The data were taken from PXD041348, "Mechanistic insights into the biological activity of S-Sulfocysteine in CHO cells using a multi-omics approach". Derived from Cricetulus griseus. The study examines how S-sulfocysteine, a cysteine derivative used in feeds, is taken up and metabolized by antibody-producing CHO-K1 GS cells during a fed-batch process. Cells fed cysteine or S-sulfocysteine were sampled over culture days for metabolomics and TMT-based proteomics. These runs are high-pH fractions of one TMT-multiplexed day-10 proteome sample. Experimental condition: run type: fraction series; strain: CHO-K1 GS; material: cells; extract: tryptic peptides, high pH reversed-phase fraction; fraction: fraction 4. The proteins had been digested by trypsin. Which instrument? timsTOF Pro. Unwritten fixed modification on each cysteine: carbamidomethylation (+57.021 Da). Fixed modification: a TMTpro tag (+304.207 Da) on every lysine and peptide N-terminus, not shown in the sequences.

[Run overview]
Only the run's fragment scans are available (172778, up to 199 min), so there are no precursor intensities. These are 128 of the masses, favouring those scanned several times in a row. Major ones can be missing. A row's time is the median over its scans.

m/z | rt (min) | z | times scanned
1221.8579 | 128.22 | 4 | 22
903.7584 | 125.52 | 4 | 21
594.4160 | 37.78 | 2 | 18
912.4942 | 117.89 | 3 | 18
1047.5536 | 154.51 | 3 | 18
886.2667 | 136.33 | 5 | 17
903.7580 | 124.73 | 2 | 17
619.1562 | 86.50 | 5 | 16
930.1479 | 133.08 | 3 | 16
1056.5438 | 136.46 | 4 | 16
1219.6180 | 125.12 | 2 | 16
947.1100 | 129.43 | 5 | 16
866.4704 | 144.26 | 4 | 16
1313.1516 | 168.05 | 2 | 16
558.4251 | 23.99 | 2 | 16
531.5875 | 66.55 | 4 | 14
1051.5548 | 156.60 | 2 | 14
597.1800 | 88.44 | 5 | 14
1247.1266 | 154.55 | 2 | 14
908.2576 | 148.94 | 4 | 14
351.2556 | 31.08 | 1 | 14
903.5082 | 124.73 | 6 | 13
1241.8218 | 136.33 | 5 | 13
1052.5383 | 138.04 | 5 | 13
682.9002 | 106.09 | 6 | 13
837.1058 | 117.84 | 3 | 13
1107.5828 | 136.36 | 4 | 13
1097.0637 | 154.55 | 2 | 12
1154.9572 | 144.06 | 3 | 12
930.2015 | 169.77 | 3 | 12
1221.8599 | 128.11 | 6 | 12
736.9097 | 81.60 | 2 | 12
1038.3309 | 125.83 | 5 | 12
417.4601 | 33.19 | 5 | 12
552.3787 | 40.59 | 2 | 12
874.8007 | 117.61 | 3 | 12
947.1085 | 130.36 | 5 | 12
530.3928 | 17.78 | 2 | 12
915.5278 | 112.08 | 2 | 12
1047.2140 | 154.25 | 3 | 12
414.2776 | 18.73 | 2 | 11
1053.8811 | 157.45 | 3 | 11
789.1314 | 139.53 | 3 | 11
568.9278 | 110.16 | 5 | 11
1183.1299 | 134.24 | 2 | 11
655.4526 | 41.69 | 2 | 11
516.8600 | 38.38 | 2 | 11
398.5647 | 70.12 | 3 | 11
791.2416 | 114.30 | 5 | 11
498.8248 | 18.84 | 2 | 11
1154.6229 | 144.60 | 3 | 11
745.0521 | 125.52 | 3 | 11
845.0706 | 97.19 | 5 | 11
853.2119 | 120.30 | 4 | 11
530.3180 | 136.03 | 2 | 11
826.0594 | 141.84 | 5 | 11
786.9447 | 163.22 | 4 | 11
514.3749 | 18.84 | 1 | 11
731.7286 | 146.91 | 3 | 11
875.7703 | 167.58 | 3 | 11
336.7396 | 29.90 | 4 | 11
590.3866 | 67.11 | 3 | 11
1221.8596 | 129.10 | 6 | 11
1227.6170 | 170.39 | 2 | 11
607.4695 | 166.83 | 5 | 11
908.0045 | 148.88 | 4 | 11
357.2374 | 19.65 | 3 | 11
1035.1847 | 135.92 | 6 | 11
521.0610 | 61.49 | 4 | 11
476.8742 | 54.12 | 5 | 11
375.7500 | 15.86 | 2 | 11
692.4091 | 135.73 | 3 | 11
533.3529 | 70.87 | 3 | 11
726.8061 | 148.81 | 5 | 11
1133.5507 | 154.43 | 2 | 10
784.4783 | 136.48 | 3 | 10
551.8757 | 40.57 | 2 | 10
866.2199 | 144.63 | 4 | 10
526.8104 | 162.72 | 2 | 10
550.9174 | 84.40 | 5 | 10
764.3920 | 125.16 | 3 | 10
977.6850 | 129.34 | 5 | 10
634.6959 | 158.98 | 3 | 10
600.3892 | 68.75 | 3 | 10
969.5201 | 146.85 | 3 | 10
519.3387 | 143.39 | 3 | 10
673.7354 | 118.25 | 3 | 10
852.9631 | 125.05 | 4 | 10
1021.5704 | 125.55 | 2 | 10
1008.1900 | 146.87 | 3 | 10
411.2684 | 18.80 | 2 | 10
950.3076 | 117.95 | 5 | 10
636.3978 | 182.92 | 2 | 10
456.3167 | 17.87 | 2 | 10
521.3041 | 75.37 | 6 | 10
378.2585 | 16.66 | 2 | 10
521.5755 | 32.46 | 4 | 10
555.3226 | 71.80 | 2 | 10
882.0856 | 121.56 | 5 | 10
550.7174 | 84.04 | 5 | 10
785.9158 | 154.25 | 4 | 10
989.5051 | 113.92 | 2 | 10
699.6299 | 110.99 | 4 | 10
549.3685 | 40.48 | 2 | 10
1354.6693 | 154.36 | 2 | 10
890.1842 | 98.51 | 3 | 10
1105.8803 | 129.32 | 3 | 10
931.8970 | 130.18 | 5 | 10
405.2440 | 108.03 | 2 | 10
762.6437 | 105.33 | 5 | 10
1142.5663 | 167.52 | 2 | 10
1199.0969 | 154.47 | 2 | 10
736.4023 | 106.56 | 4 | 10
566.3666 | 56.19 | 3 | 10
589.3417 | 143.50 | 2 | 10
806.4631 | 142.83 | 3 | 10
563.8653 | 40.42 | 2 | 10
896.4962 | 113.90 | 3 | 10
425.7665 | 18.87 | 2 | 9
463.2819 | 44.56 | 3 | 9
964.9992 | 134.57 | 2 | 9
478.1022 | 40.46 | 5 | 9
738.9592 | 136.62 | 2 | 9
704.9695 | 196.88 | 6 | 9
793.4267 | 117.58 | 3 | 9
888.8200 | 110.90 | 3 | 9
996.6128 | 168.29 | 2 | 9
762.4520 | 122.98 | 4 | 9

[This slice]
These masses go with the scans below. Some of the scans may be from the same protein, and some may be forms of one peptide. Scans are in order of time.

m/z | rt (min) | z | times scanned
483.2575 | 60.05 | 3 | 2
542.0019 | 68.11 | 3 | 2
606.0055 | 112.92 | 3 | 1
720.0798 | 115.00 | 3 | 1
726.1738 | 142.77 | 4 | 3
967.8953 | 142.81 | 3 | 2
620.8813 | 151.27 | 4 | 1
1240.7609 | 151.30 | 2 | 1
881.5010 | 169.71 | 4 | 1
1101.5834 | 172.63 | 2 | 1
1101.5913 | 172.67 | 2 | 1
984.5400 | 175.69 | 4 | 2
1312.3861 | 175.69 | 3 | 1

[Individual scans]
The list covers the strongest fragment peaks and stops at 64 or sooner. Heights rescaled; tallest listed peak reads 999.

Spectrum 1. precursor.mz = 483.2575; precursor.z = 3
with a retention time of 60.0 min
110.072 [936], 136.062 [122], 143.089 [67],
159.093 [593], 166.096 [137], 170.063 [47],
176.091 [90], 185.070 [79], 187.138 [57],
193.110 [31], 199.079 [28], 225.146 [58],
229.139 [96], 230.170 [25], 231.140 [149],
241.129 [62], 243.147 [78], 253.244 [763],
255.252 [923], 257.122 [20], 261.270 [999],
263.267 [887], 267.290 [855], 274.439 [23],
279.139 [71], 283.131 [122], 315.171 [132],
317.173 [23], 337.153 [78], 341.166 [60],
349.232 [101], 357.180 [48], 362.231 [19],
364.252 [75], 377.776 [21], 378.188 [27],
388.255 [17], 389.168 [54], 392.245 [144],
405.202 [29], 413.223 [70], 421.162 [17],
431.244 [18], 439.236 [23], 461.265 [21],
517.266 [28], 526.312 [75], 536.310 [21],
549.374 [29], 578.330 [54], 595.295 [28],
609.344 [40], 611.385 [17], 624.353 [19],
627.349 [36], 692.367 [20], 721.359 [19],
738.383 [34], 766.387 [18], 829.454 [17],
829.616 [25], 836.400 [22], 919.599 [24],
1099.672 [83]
Peak identities:
- 110.072: immonium H
- 159.093: immonium W
- 364.252: a1+
- 392.245: b1+
- 413.223: y3+
- 526.312: y4+
- 578.330: b2+
- 609.344: y5-H2O+
- 627.349: y5+
- 692.367: b3+
- 738.383: y6-H2O+
Likeliest peptide: SWNETLHTR, probability 99%
Source protein: ATP synthase peripheral stalk subunit d, mitochondrial (Atp5pd, G3GTF9)

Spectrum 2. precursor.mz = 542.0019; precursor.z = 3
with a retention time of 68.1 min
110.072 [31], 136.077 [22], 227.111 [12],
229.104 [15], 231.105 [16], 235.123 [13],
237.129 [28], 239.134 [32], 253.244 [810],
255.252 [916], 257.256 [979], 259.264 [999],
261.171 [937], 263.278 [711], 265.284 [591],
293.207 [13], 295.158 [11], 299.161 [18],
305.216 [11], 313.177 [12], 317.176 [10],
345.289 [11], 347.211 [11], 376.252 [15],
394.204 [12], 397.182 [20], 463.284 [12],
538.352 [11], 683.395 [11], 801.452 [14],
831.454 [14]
Peak identities:
- 261.171: y2-NH3++
- 305.216: cleaved tag
- 376.252: b1+
- 538.352: y2+
Likeliest peptide: AQLQLEVSK, probability 85%
Source protein: Major vault protein (H671_3g9035, A0A061IB55)

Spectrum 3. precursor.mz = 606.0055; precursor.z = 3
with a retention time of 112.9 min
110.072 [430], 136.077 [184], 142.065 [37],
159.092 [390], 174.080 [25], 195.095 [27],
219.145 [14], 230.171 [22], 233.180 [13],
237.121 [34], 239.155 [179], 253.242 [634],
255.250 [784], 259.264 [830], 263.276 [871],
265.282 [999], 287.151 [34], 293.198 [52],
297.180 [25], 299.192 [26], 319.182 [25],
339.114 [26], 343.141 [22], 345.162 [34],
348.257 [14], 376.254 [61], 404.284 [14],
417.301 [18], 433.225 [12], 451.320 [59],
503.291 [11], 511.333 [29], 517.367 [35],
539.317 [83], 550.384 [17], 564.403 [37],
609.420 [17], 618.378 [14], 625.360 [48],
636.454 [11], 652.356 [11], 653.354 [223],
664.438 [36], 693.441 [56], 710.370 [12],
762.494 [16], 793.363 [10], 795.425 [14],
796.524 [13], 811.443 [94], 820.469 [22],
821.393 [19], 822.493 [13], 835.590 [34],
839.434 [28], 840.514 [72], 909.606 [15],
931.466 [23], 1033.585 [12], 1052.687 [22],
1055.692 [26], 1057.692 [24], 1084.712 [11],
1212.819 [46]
Peak identities:
- 110.072: immonium H
- 136.077: immonium Y
- 159.092: immonium W
- 348.257: a1+
- 376.254: b1+
- 451.320: y1+
- 539.317: b2+
- 564.403: y2+
- 625.360: a3+
- 653.354: b3+
- 693.441: y3+
- 811.443: a4+
- 822.493: y4-H2O+
- 839.434: b4+
- 840.514: y4+
Likeliest peptide: AYNWHFELK, probability 95%
Source protein: Major vault protein (H671_3g9035, A0A061IB55)

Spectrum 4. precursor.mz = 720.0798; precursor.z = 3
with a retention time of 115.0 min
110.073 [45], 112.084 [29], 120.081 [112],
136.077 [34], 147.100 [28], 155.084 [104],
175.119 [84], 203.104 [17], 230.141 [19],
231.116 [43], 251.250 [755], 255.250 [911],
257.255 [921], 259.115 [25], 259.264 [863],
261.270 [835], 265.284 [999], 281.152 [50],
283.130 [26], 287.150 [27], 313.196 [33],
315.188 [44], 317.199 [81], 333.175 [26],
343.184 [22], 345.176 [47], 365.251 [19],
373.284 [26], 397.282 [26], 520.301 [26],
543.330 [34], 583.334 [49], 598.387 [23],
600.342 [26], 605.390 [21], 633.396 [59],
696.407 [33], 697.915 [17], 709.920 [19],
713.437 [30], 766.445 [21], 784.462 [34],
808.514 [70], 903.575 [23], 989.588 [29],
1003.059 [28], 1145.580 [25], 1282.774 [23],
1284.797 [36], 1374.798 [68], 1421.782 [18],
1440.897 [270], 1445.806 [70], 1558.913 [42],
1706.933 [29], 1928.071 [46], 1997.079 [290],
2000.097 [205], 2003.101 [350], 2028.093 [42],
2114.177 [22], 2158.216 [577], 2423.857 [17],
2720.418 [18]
Peak identities:
- 120.081: immonium F
- 175.119: y1+
- 543.330: y5+
- 600.342: y6+
- 696.407: y7-NH3+
- 713.437: y7+
- 766.445: y8-H2O+
- 784.462: y8+
- 1145.580: y11+
- 1445.806: b7+
- 1706.933: y13+
- 2158.216: prec+
Likeliest peptide: FKEMTEALGPGTIR, probability 90%
Source protein: Major vault protein (H671_3g9035, A0A061IB55)

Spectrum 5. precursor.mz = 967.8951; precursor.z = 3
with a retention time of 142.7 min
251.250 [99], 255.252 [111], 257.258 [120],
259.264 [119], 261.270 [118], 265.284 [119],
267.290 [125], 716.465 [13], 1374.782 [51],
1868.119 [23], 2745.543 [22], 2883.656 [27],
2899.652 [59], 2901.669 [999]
Peak identities:
- 716.465: b4+
- 1868.119: b12+
- 2901.669: prec+
Likeliest peptide: LANLPEKPPAIDWAYYK, probability 60%
Source protein: ATP synthase peripheral stalk subunit d, mitochondrial (Atp5pd, G3GTF9), if the peptide is right

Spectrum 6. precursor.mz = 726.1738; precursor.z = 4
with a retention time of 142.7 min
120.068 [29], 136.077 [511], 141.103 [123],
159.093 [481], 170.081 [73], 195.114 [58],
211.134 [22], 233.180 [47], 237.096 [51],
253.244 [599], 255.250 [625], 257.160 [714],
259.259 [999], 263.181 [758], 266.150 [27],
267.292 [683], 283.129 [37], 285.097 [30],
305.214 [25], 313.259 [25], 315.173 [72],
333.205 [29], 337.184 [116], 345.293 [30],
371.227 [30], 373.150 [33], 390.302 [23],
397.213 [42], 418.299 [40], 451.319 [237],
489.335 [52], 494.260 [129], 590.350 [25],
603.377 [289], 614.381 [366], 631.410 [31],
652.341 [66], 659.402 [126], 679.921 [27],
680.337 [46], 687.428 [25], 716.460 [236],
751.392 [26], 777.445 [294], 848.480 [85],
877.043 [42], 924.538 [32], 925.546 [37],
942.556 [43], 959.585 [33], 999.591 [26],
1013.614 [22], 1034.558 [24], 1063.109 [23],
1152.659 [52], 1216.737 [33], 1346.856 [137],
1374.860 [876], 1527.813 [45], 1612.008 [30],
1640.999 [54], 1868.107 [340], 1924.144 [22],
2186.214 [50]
Peak identities:
- 136.077: immonium Y
- 159.093: immonium W
- 195.114: internal PP
- 266.150: internal PPA
- 305.214: cleaved tag
- 373.150: internal DWA
- 390.302: a1+
- 418.299: b1+
- 451.319: y1+
- 489.335: b2+
- 494.260: internal PPAID
- 603.377: b3+
- 614.381: y2+
- 659.402: internal PEK
- 680.337: internal PPAIDW
- 716.460: b4+
- 777.445: y3+
- 848.480: y4+
- 877.043: b11++
- 924.538: b6-H2O+
- 925.546: b6-H2O+ 13C
- 942.556: b6+
- 1034.558: y5+
- 1063.109: b14++
- 1346.856: a7+
- 1374.860: b7+
- 1527.813: y10+
- 1868.107: b12+
- 2186.214: y13+
Likeliest peptide: LANLPEKPPAIDWAYYK, probability 99%
Source protein: ATP synthase peripheral stalk subunit d, mitochondrial (Atp5pd, G3GTF9)

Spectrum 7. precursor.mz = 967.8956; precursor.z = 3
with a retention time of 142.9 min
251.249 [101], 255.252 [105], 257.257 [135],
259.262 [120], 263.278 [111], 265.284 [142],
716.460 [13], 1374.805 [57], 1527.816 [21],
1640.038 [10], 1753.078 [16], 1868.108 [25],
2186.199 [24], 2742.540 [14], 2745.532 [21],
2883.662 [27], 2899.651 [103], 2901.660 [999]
Same neutral mass as scan 6, in a different charge state and at about the same time. Shared peaks include scan 6's b4+, b12+, y10+ and y13+.
Peak identities:
- 716.460: b4+
- 1527.816: y10+
- 1753.078: b11+
- 1868.108: b12+
- 2186.199: y13+
- 2901.660: prec+
Likeliest peptide: LANLPEKPPAIDWAYYK, probability 90%
Source protein: ATP synthase peripheral stalk subunit d, mitochondrial (Atp5pd, G3GTF9)

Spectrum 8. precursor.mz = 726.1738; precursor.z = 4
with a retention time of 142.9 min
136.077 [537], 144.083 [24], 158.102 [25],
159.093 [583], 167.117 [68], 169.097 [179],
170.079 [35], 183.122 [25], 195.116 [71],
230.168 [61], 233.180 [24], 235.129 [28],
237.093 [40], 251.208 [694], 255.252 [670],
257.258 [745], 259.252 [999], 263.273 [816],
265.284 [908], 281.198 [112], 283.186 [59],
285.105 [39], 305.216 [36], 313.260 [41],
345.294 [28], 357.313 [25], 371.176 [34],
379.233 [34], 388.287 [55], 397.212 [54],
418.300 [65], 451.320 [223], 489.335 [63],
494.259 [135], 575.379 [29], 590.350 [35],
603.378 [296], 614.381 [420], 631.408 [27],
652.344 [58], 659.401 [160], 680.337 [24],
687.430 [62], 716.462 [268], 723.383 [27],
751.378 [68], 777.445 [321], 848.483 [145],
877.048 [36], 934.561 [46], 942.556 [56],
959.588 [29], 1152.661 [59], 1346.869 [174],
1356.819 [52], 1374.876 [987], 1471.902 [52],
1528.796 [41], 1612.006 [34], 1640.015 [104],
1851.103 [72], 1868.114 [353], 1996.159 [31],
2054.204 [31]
The same precursor as scan 6 and at about the same time. The peaks in common include scan 6's b4+, b6+, b11++, b12+, y1+, y2+, y3+ and y4+.
Peak identities:
- 136.077: immonium Y
- 159.093: immonium W
- 169.097: internal PA
- 305.216: cleaved tag
- 379.233: internal PPAI
- 418.300: b1+
- 451.320: y1+
- 489.335: b2+
- 494.259: internal PPAID
- 575.379: a3+
- 603.378: b3+
- 614.381: y2+
- 659.401: internal PEK
- 680.337: internal PPAIDW
- 716.462: b4+
- 777.445: y3+
- 848.483: y4+
- 877.048: b11++
- 934.561: b12++
- 942.556: b6+
- 1471.902: b8+
- 1612.006: a10+
- 1640.015: b10+
- 1851.103: b12-NH3+
- 1868.114: b12+
- 2054.204: b13+
Likeliest peptide: LANLPEKPPAIDWAYYK, probability 99%
Source protein: ATP synthase peripheral stalk subunit d, mitochondrial (Atp5pd, G3GTF9)

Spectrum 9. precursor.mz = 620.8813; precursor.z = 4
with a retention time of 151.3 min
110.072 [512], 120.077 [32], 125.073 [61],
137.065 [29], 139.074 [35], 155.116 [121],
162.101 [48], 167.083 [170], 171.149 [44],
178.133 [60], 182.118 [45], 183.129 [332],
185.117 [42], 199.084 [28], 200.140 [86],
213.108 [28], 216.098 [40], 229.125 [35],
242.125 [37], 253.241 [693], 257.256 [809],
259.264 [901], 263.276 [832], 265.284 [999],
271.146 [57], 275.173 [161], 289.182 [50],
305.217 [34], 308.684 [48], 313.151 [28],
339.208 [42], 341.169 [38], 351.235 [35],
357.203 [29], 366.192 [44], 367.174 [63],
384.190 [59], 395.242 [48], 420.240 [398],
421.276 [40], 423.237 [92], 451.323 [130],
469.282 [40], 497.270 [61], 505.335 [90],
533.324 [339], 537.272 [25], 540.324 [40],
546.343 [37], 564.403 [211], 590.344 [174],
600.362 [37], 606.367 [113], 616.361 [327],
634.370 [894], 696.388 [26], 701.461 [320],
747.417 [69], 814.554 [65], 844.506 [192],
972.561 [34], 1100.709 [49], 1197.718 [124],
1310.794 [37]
Peak identities:
- 110.072: immonium H
- 313.151: internal PNT
- 351.235: y3++
- 384.190: internal PNTA
- 420.240: b1+
- 423.237: internal TALH
- 451.323: y1+
- 497.270: internal PNTAL
- 505.335: a2+
- 533.324: b2+
- 546.343: y12+++
- 564.403: y2+
- 606.367: a3+
- 616.361: b3-H2O+
- 634.370: b3+
- 701.461: y3+
- 814.554: y4+
- 844.506: b5+
- 972.561: b6+
- 1197.718: y8+
- 1310.794: y9+
Likeliest peptide: DITPLQVVLPNTALHLK, probability 99%
Source protein: Major vault protein (H671_3g9035, A0A061IB55)

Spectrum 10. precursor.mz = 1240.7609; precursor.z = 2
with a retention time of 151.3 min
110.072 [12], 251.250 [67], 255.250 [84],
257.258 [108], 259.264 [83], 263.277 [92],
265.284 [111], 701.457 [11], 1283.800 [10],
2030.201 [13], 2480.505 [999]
Peak identities:
- 110.072: immonium H
- 701.457: y3+
- 1283.800: b9+
- 2030.201: b16+
- 2480.505: prec+
Likeliest peptide: DITPLQVVLPNTALHLK, probability 60%
Source protein: Major vault protein (H671_3g9035, A0A061IB55), if the peptide is right

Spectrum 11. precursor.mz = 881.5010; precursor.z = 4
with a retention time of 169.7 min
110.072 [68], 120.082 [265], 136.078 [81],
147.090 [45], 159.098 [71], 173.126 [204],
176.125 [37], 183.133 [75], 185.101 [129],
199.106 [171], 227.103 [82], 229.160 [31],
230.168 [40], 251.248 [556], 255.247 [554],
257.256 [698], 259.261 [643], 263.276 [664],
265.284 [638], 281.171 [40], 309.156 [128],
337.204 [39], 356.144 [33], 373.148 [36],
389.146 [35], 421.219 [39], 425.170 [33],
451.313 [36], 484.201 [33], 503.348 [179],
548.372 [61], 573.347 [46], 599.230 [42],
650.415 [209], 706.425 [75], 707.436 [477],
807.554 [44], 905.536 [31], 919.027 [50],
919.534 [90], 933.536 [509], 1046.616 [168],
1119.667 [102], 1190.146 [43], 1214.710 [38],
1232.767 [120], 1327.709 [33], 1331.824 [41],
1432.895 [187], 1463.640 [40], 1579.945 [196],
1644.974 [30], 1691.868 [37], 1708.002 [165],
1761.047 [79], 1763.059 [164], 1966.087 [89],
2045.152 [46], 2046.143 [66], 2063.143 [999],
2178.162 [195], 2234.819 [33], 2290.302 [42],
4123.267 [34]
Peak identities:
- 120.082: immonium F
- 199.106: internal PE-CO
- 227.103: internal PE
- 356.144: internal PEE
- 451.313: y1+
- 484.201: internal PEEQ
- 503.348: b2+
- 548.372: y2+
- 650.415: b3+
- 707.436: b4+
- 905.536: a6+
- 919.027: y14++
- 919.534: y14++ 13C
- 933.536: b6+
- 1046.616: b7+
- 1119.667: y8+
- 1214.710: b9-H2O+
- 1232.767: y9+
- 1331.824: y10+
- 1432.895: y11+
- 1579.945: y12+
- 1708.002: y13+
- 1966.087: y15+
- 2045.152: y16-H2O+
- 2046.143: y16-NH3+
- 2063.143: y16+
- 2178.162: y17+
Likeliest peptide: VVFGPELVSLDPEEQFTVLSLSAGRPK, probability 99%
Source protein: Major vault protein (H671_3g9035, A0A061IB55)

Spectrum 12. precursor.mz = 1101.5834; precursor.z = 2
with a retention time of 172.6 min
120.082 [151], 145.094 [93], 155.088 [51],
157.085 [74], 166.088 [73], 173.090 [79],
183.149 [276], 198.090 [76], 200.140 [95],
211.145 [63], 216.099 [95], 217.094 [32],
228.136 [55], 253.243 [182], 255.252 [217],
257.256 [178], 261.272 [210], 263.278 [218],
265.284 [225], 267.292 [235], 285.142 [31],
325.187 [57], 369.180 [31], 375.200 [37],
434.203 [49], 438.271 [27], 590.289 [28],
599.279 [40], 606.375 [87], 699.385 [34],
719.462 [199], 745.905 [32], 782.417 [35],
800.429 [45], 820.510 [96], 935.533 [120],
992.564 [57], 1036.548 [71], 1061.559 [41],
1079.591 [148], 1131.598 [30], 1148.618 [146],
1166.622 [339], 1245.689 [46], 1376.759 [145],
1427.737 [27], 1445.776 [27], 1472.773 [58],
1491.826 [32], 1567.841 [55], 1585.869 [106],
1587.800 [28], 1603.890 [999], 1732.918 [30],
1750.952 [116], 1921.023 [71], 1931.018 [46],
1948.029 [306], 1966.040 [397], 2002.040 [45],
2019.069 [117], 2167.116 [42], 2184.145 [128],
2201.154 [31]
Peak identities:
- 120.082: immonium F
- 166.088: y1+
- 173.090: internal TA
- 183.149: internal PI-CO
- 200.140: internal IN-CO
- 211.145: internal PI
- 216.099: internal NT
- 228.136: internal IN
- 325.187: internal PIN
- 375.200: internal NLF
- 434.203: y4-H2O+
- 438.271: internal PINL
- 599.279: y5+
- 606.375: b3+
- 699.385: internal PINLFN
- 719.462: b4+
- 820.510: b5+
- 935.533: b6+
- 992.564: b7+
- 1036.548: y9+
- 1079.591: b8+
- 1148.618: b9-H2O+
- 1166.622: b9+
- 1376.759: b11+
- 1472.773: b12-H2O+
- 1585.869: b13-H2O+
- 1603.890: b13+
- 1750.952: b14+
- 1948.029: b16-H2O+
- 1966.040: b16+
- 2019.069: b17-H2O+
Likeliest peptide: STLITDGSSPINLFNTAF, probability 99%
Source protein: Major vault protein (H671_3g9035, A0A061IB55)

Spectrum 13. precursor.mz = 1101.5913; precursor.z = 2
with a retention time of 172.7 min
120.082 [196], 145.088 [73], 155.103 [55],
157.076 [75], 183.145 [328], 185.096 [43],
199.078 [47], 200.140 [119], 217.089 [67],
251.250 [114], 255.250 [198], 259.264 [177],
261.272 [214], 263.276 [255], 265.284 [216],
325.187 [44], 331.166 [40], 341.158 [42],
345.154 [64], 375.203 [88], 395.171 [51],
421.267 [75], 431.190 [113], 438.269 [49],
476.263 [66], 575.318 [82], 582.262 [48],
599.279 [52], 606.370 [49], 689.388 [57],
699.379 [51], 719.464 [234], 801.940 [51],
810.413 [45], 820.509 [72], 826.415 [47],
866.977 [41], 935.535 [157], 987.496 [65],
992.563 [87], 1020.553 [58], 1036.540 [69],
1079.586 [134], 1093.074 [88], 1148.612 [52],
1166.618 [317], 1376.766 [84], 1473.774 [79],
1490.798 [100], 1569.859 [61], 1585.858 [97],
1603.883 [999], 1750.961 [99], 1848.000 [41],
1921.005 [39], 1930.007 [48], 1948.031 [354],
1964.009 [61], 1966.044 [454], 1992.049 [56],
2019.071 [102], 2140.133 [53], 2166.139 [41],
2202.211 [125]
The same precursor as scan 12 and at about the same time. Recurring here: scan 12's b8+, b9+, b11+, b13+, b14+, b16+, y5+ and y9+.
Peak identities:
- 120.082: immonium F
- 325.187: internal PIN
- 375.203: internal NLF
- 438.269: internal PINL
- 582.262: y5-NH3+
- 599.279: y5+
- 606.370: b3+
- 699.379: internal PINLFN
- 719.464: b4+
- 820.509: b5+
- 826.415: y7+
- 935.535: b6+
- 992.563: b7+
- 1036.540: y9+
- 1079.586: b8+
- 1093.074: prec-NH3++
- 1148.612: b9-H2O+
- 1166.618: b9+
- 1376.766: b11+
- 1473.774: b12-NH3+
- 1490.798: b12+
- 1585.858: b13-H2O+
- 1603.883: b13+
- 1750.961: b14+
- 1848.000: b15-NH3+
- 1948.031: b16-H2O+
- 1966.044: b16+
- 2019.071: b17-H2O+
Likeliest peptide: STLITDGSSPINLFNTAF, probability 99%
Source protein: Major vault protein (H671_3g9035, A0A061IB55)

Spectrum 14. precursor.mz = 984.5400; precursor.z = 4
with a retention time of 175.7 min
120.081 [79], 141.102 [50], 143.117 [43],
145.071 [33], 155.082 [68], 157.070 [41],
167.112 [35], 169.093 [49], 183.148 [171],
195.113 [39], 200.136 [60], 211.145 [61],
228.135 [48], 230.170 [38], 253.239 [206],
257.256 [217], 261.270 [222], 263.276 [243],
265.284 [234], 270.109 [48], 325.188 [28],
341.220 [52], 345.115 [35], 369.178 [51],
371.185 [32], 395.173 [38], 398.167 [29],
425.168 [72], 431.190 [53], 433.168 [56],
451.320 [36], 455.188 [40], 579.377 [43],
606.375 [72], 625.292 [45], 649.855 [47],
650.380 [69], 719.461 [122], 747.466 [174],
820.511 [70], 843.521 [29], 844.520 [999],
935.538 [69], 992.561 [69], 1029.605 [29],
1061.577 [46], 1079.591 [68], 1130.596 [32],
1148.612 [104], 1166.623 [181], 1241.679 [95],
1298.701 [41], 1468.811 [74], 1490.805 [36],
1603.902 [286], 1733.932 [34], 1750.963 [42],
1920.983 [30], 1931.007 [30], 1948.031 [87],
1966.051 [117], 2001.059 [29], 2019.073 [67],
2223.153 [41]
Against scan 13, this peptide measures about 1732.96 Da heavier. Recurring here: that scan's b6+, b7+, b8+, b9+, b12+, b13+, b14+ and b16+.
Peak identities:
- 120.081: immonium F
- 155.082: internal GP
- 183.148: internal PI-CO
- 195.113: internal PP
- 211.145: internal PI
- 228.135: internal IN
- 270.109: internal GPD
- 325.188: internal PIN
- 341.220: internal INL
- 398.167: internal PDGQ
- 451.320: y1+
- 579.377: y2+
- 606.375: b3+
- 649.855: y10++
- 719.461: b4+
- 747.466: y4+
- 820.511: b5+
- 844.520: y5+
- 935.538: b6+
- 992.561: b7+
- 1029.605: y7+
- 1061.577: b8-H2O+
- 1079.591: b8+
- 1148.612: b9-H2O+
- 1166.623: b9+
- 1241.679: y9+
- 1298.701: y10+
- 1468.811: y12+
- 1490.805: b12+
- 1603.902: b13+
- 1733.932: b14-NH3+
- 1750.963: b14+
- 1948.031: b16-H2O+
- 1966.051: b16+
- 2019.073: b17-H2O+
- 2223.153: b19-H2O+
Likeliest peptide: STLITDGSSPINLFNTAFGLLGLGPDGQPPAQK, probability 99%
Source protein: Major vault protein (H671_3g9035, A0A061IB55)

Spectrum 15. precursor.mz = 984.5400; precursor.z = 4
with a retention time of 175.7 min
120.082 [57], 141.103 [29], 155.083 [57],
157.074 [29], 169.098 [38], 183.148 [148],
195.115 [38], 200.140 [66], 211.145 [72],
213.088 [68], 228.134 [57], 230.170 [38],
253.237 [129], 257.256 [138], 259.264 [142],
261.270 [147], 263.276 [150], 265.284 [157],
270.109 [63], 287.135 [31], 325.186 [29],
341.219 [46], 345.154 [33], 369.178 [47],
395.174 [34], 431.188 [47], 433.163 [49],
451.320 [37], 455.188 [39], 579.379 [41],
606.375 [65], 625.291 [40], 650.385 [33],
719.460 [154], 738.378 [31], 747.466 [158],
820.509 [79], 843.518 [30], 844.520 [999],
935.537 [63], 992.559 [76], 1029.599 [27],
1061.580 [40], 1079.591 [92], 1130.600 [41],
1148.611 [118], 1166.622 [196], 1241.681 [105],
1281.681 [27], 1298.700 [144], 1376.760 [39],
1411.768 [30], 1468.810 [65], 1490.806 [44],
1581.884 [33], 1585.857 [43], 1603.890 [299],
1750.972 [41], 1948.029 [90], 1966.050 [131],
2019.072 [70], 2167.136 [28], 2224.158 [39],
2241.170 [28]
The same precursor as scan 14 and at about the same time. Recurring here: scan 14's y1+, y2+, y4+, y5+, y7+, y9+, y10+ and y12+.
Peak identities:
- 120.082: immonium F
- 141.103: internal PA-CO
- 155.083: internal GP
- 169.098: internal PA
- 183.148: internal PI-CO
- 200.140: internal IN-CO
- 211.145: internal PI
- 213.088: internal PD
- 228.134: internal IN
- 270.109: internal GPD
- 287.135: internal NTA
- 325.186: internal PIN
- 341.219: internal INL
- 451.320: y1+
- 579.379: y2+
- 606.375: b3+
- 719.460: b4+
- 747.466: y4+
- 820.509: b5+
- 844.520: y5+
- 935.537: b6+
- 992.559: b7+
- 1029.599: y7+
- 1061.580: b8-H2O+
- 1079.591: b8+
- 1148.611: b9-H2O+
- 1166.622: b9+
- 1241.681: y9+
- 1281.681: y10-NH3+
- 1298.700: y10+
- 1376.760: b11+
- 1468.810: y12+
- 1490.806: b12+
- 1581.884: y13+
- 1603.890: b13+
- 1948.029: b16-H2O+
- 1966.050: b16+
- 2019.072: b17-H2O+
- 2167.136: b18-NH3+
- 2224.158: b19-NH3+
- 2241.170: b19+
Likeliest peptide: STLITDGSSPINLFNTAFGLLGLGPDGQPPAQK, probability 99%
Source protein: Major vault protein (H671_3g9035, A0A061IB55)

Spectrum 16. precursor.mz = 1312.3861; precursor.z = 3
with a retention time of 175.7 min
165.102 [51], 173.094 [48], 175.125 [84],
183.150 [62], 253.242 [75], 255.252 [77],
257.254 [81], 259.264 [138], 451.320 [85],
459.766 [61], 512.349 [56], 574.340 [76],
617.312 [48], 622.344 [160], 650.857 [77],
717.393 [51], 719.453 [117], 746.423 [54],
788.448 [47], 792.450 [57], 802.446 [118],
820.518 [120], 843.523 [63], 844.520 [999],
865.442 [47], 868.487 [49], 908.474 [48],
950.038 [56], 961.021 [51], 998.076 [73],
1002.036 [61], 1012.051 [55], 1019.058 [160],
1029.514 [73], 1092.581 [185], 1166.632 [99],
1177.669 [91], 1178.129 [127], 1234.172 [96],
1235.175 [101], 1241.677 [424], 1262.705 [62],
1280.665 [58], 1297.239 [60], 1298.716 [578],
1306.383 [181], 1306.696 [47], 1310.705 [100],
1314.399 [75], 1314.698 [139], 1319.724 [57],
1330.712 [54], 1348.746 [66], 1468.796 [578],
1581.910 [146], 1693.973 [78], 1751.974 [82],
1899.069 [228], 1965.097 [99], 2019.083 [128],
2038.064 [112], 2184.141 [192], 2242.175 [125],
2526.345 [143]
The same neutral mass as scan 14, at another charge and at about the same time. Recurring here: scan 14's b4+, b5+, b9+, y1+, y5+, y9+, y10+ and y12+.
Peak identities:
- 173.094: internal TA
- 451.320: y1+
- 719.453: b4+
- 820.518: b5+
- 844.520: y5+
- 950.038: y16++
- 1166.632: b9+
- 1241.677: y9+
- 1298.716: y10+
- 1306.383: prec-H2O+++
- 1306.696: prec-NH3+++
- 1468.796: y12+
- 1581.910: y13+
- 1751.974: y15+
- 1899.069: y16+
- 2019.083: b17-H2O+
- 2184.141: b18+
Likeliest peptide: STLITDGSSPINLFNTAFGLLGLGPDGQPPAQK, probability 90%
Source protein: Major vault protein (H671_3g9035, A0A061IB55)

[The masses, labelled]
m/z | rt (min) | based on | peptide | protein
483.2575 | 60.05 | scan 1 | SWNETLHTR | Atp5pd
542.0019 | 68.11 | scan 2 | AQLQLEVSK | Major vault protein (A0A061IB55)
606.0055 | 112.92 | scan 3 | AYNWHFELK | Major vault protein (A0A061IB55)
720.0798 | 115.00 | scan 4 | FKEMTEALGPGTIR | Major vault protein (A0A061IB55)
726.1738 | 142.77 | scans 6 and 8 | LANLPEKPPAIDWAYYK | Atp5pd
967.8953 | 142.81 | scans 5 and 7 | LANLPEKPPAIDWAYYK | Atp5pd
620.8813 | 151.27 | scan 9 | DITPLQVVLPNTALHLK | Major vault protein (A0A061IB55)
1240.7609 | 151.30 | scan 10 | DITPLQVVLPNTALHLK (uncertain) | Major vault protein (A0A061IB55), if the peptide is right
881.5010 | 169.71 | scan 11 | VVFGPELVSLDPEEQFTVLSLSAGRPK | Major vault protein (A0A061IB55)
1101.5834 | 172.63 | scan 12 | STLITDGSSPINLFNTAF | Major vault protein (A0A061IB55)
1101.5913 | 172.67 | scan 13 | STLITDGSSPINLFNTAF | Major vault protein (A0A061IB55)
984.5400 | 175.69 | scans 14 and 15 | STLITDGSSPINLFNTAFGLLGLGPDGQPPAQK | Major vault protein (A0A061IB55)
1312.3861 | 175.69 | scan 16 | STLITDGSSPINLFNTAFGLLGLGPDGQPPAQK | Major vault protein (A0A061IB55)

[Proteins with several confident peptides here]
- Scans 1, 6, 7 and 8: 2 peptides of ATP synthase peripheral stalk subunit d, mitochondrial (Atp5pd, G3GTF9). These scans cover residues 33-58 of its 161 residues. Scan 5 may belong here too.
- Scans 2, 3, 4, 9, 11, 12, 13, 14, 15 and 16: 7 peptides of Major vault protein (H671_3g9035, A0A061IB55). These scans cover residues 124-140, 496-522, 558-566, 791-799, 811-824 and 845-877 of its 877 residues. Scan 10 may belong here too.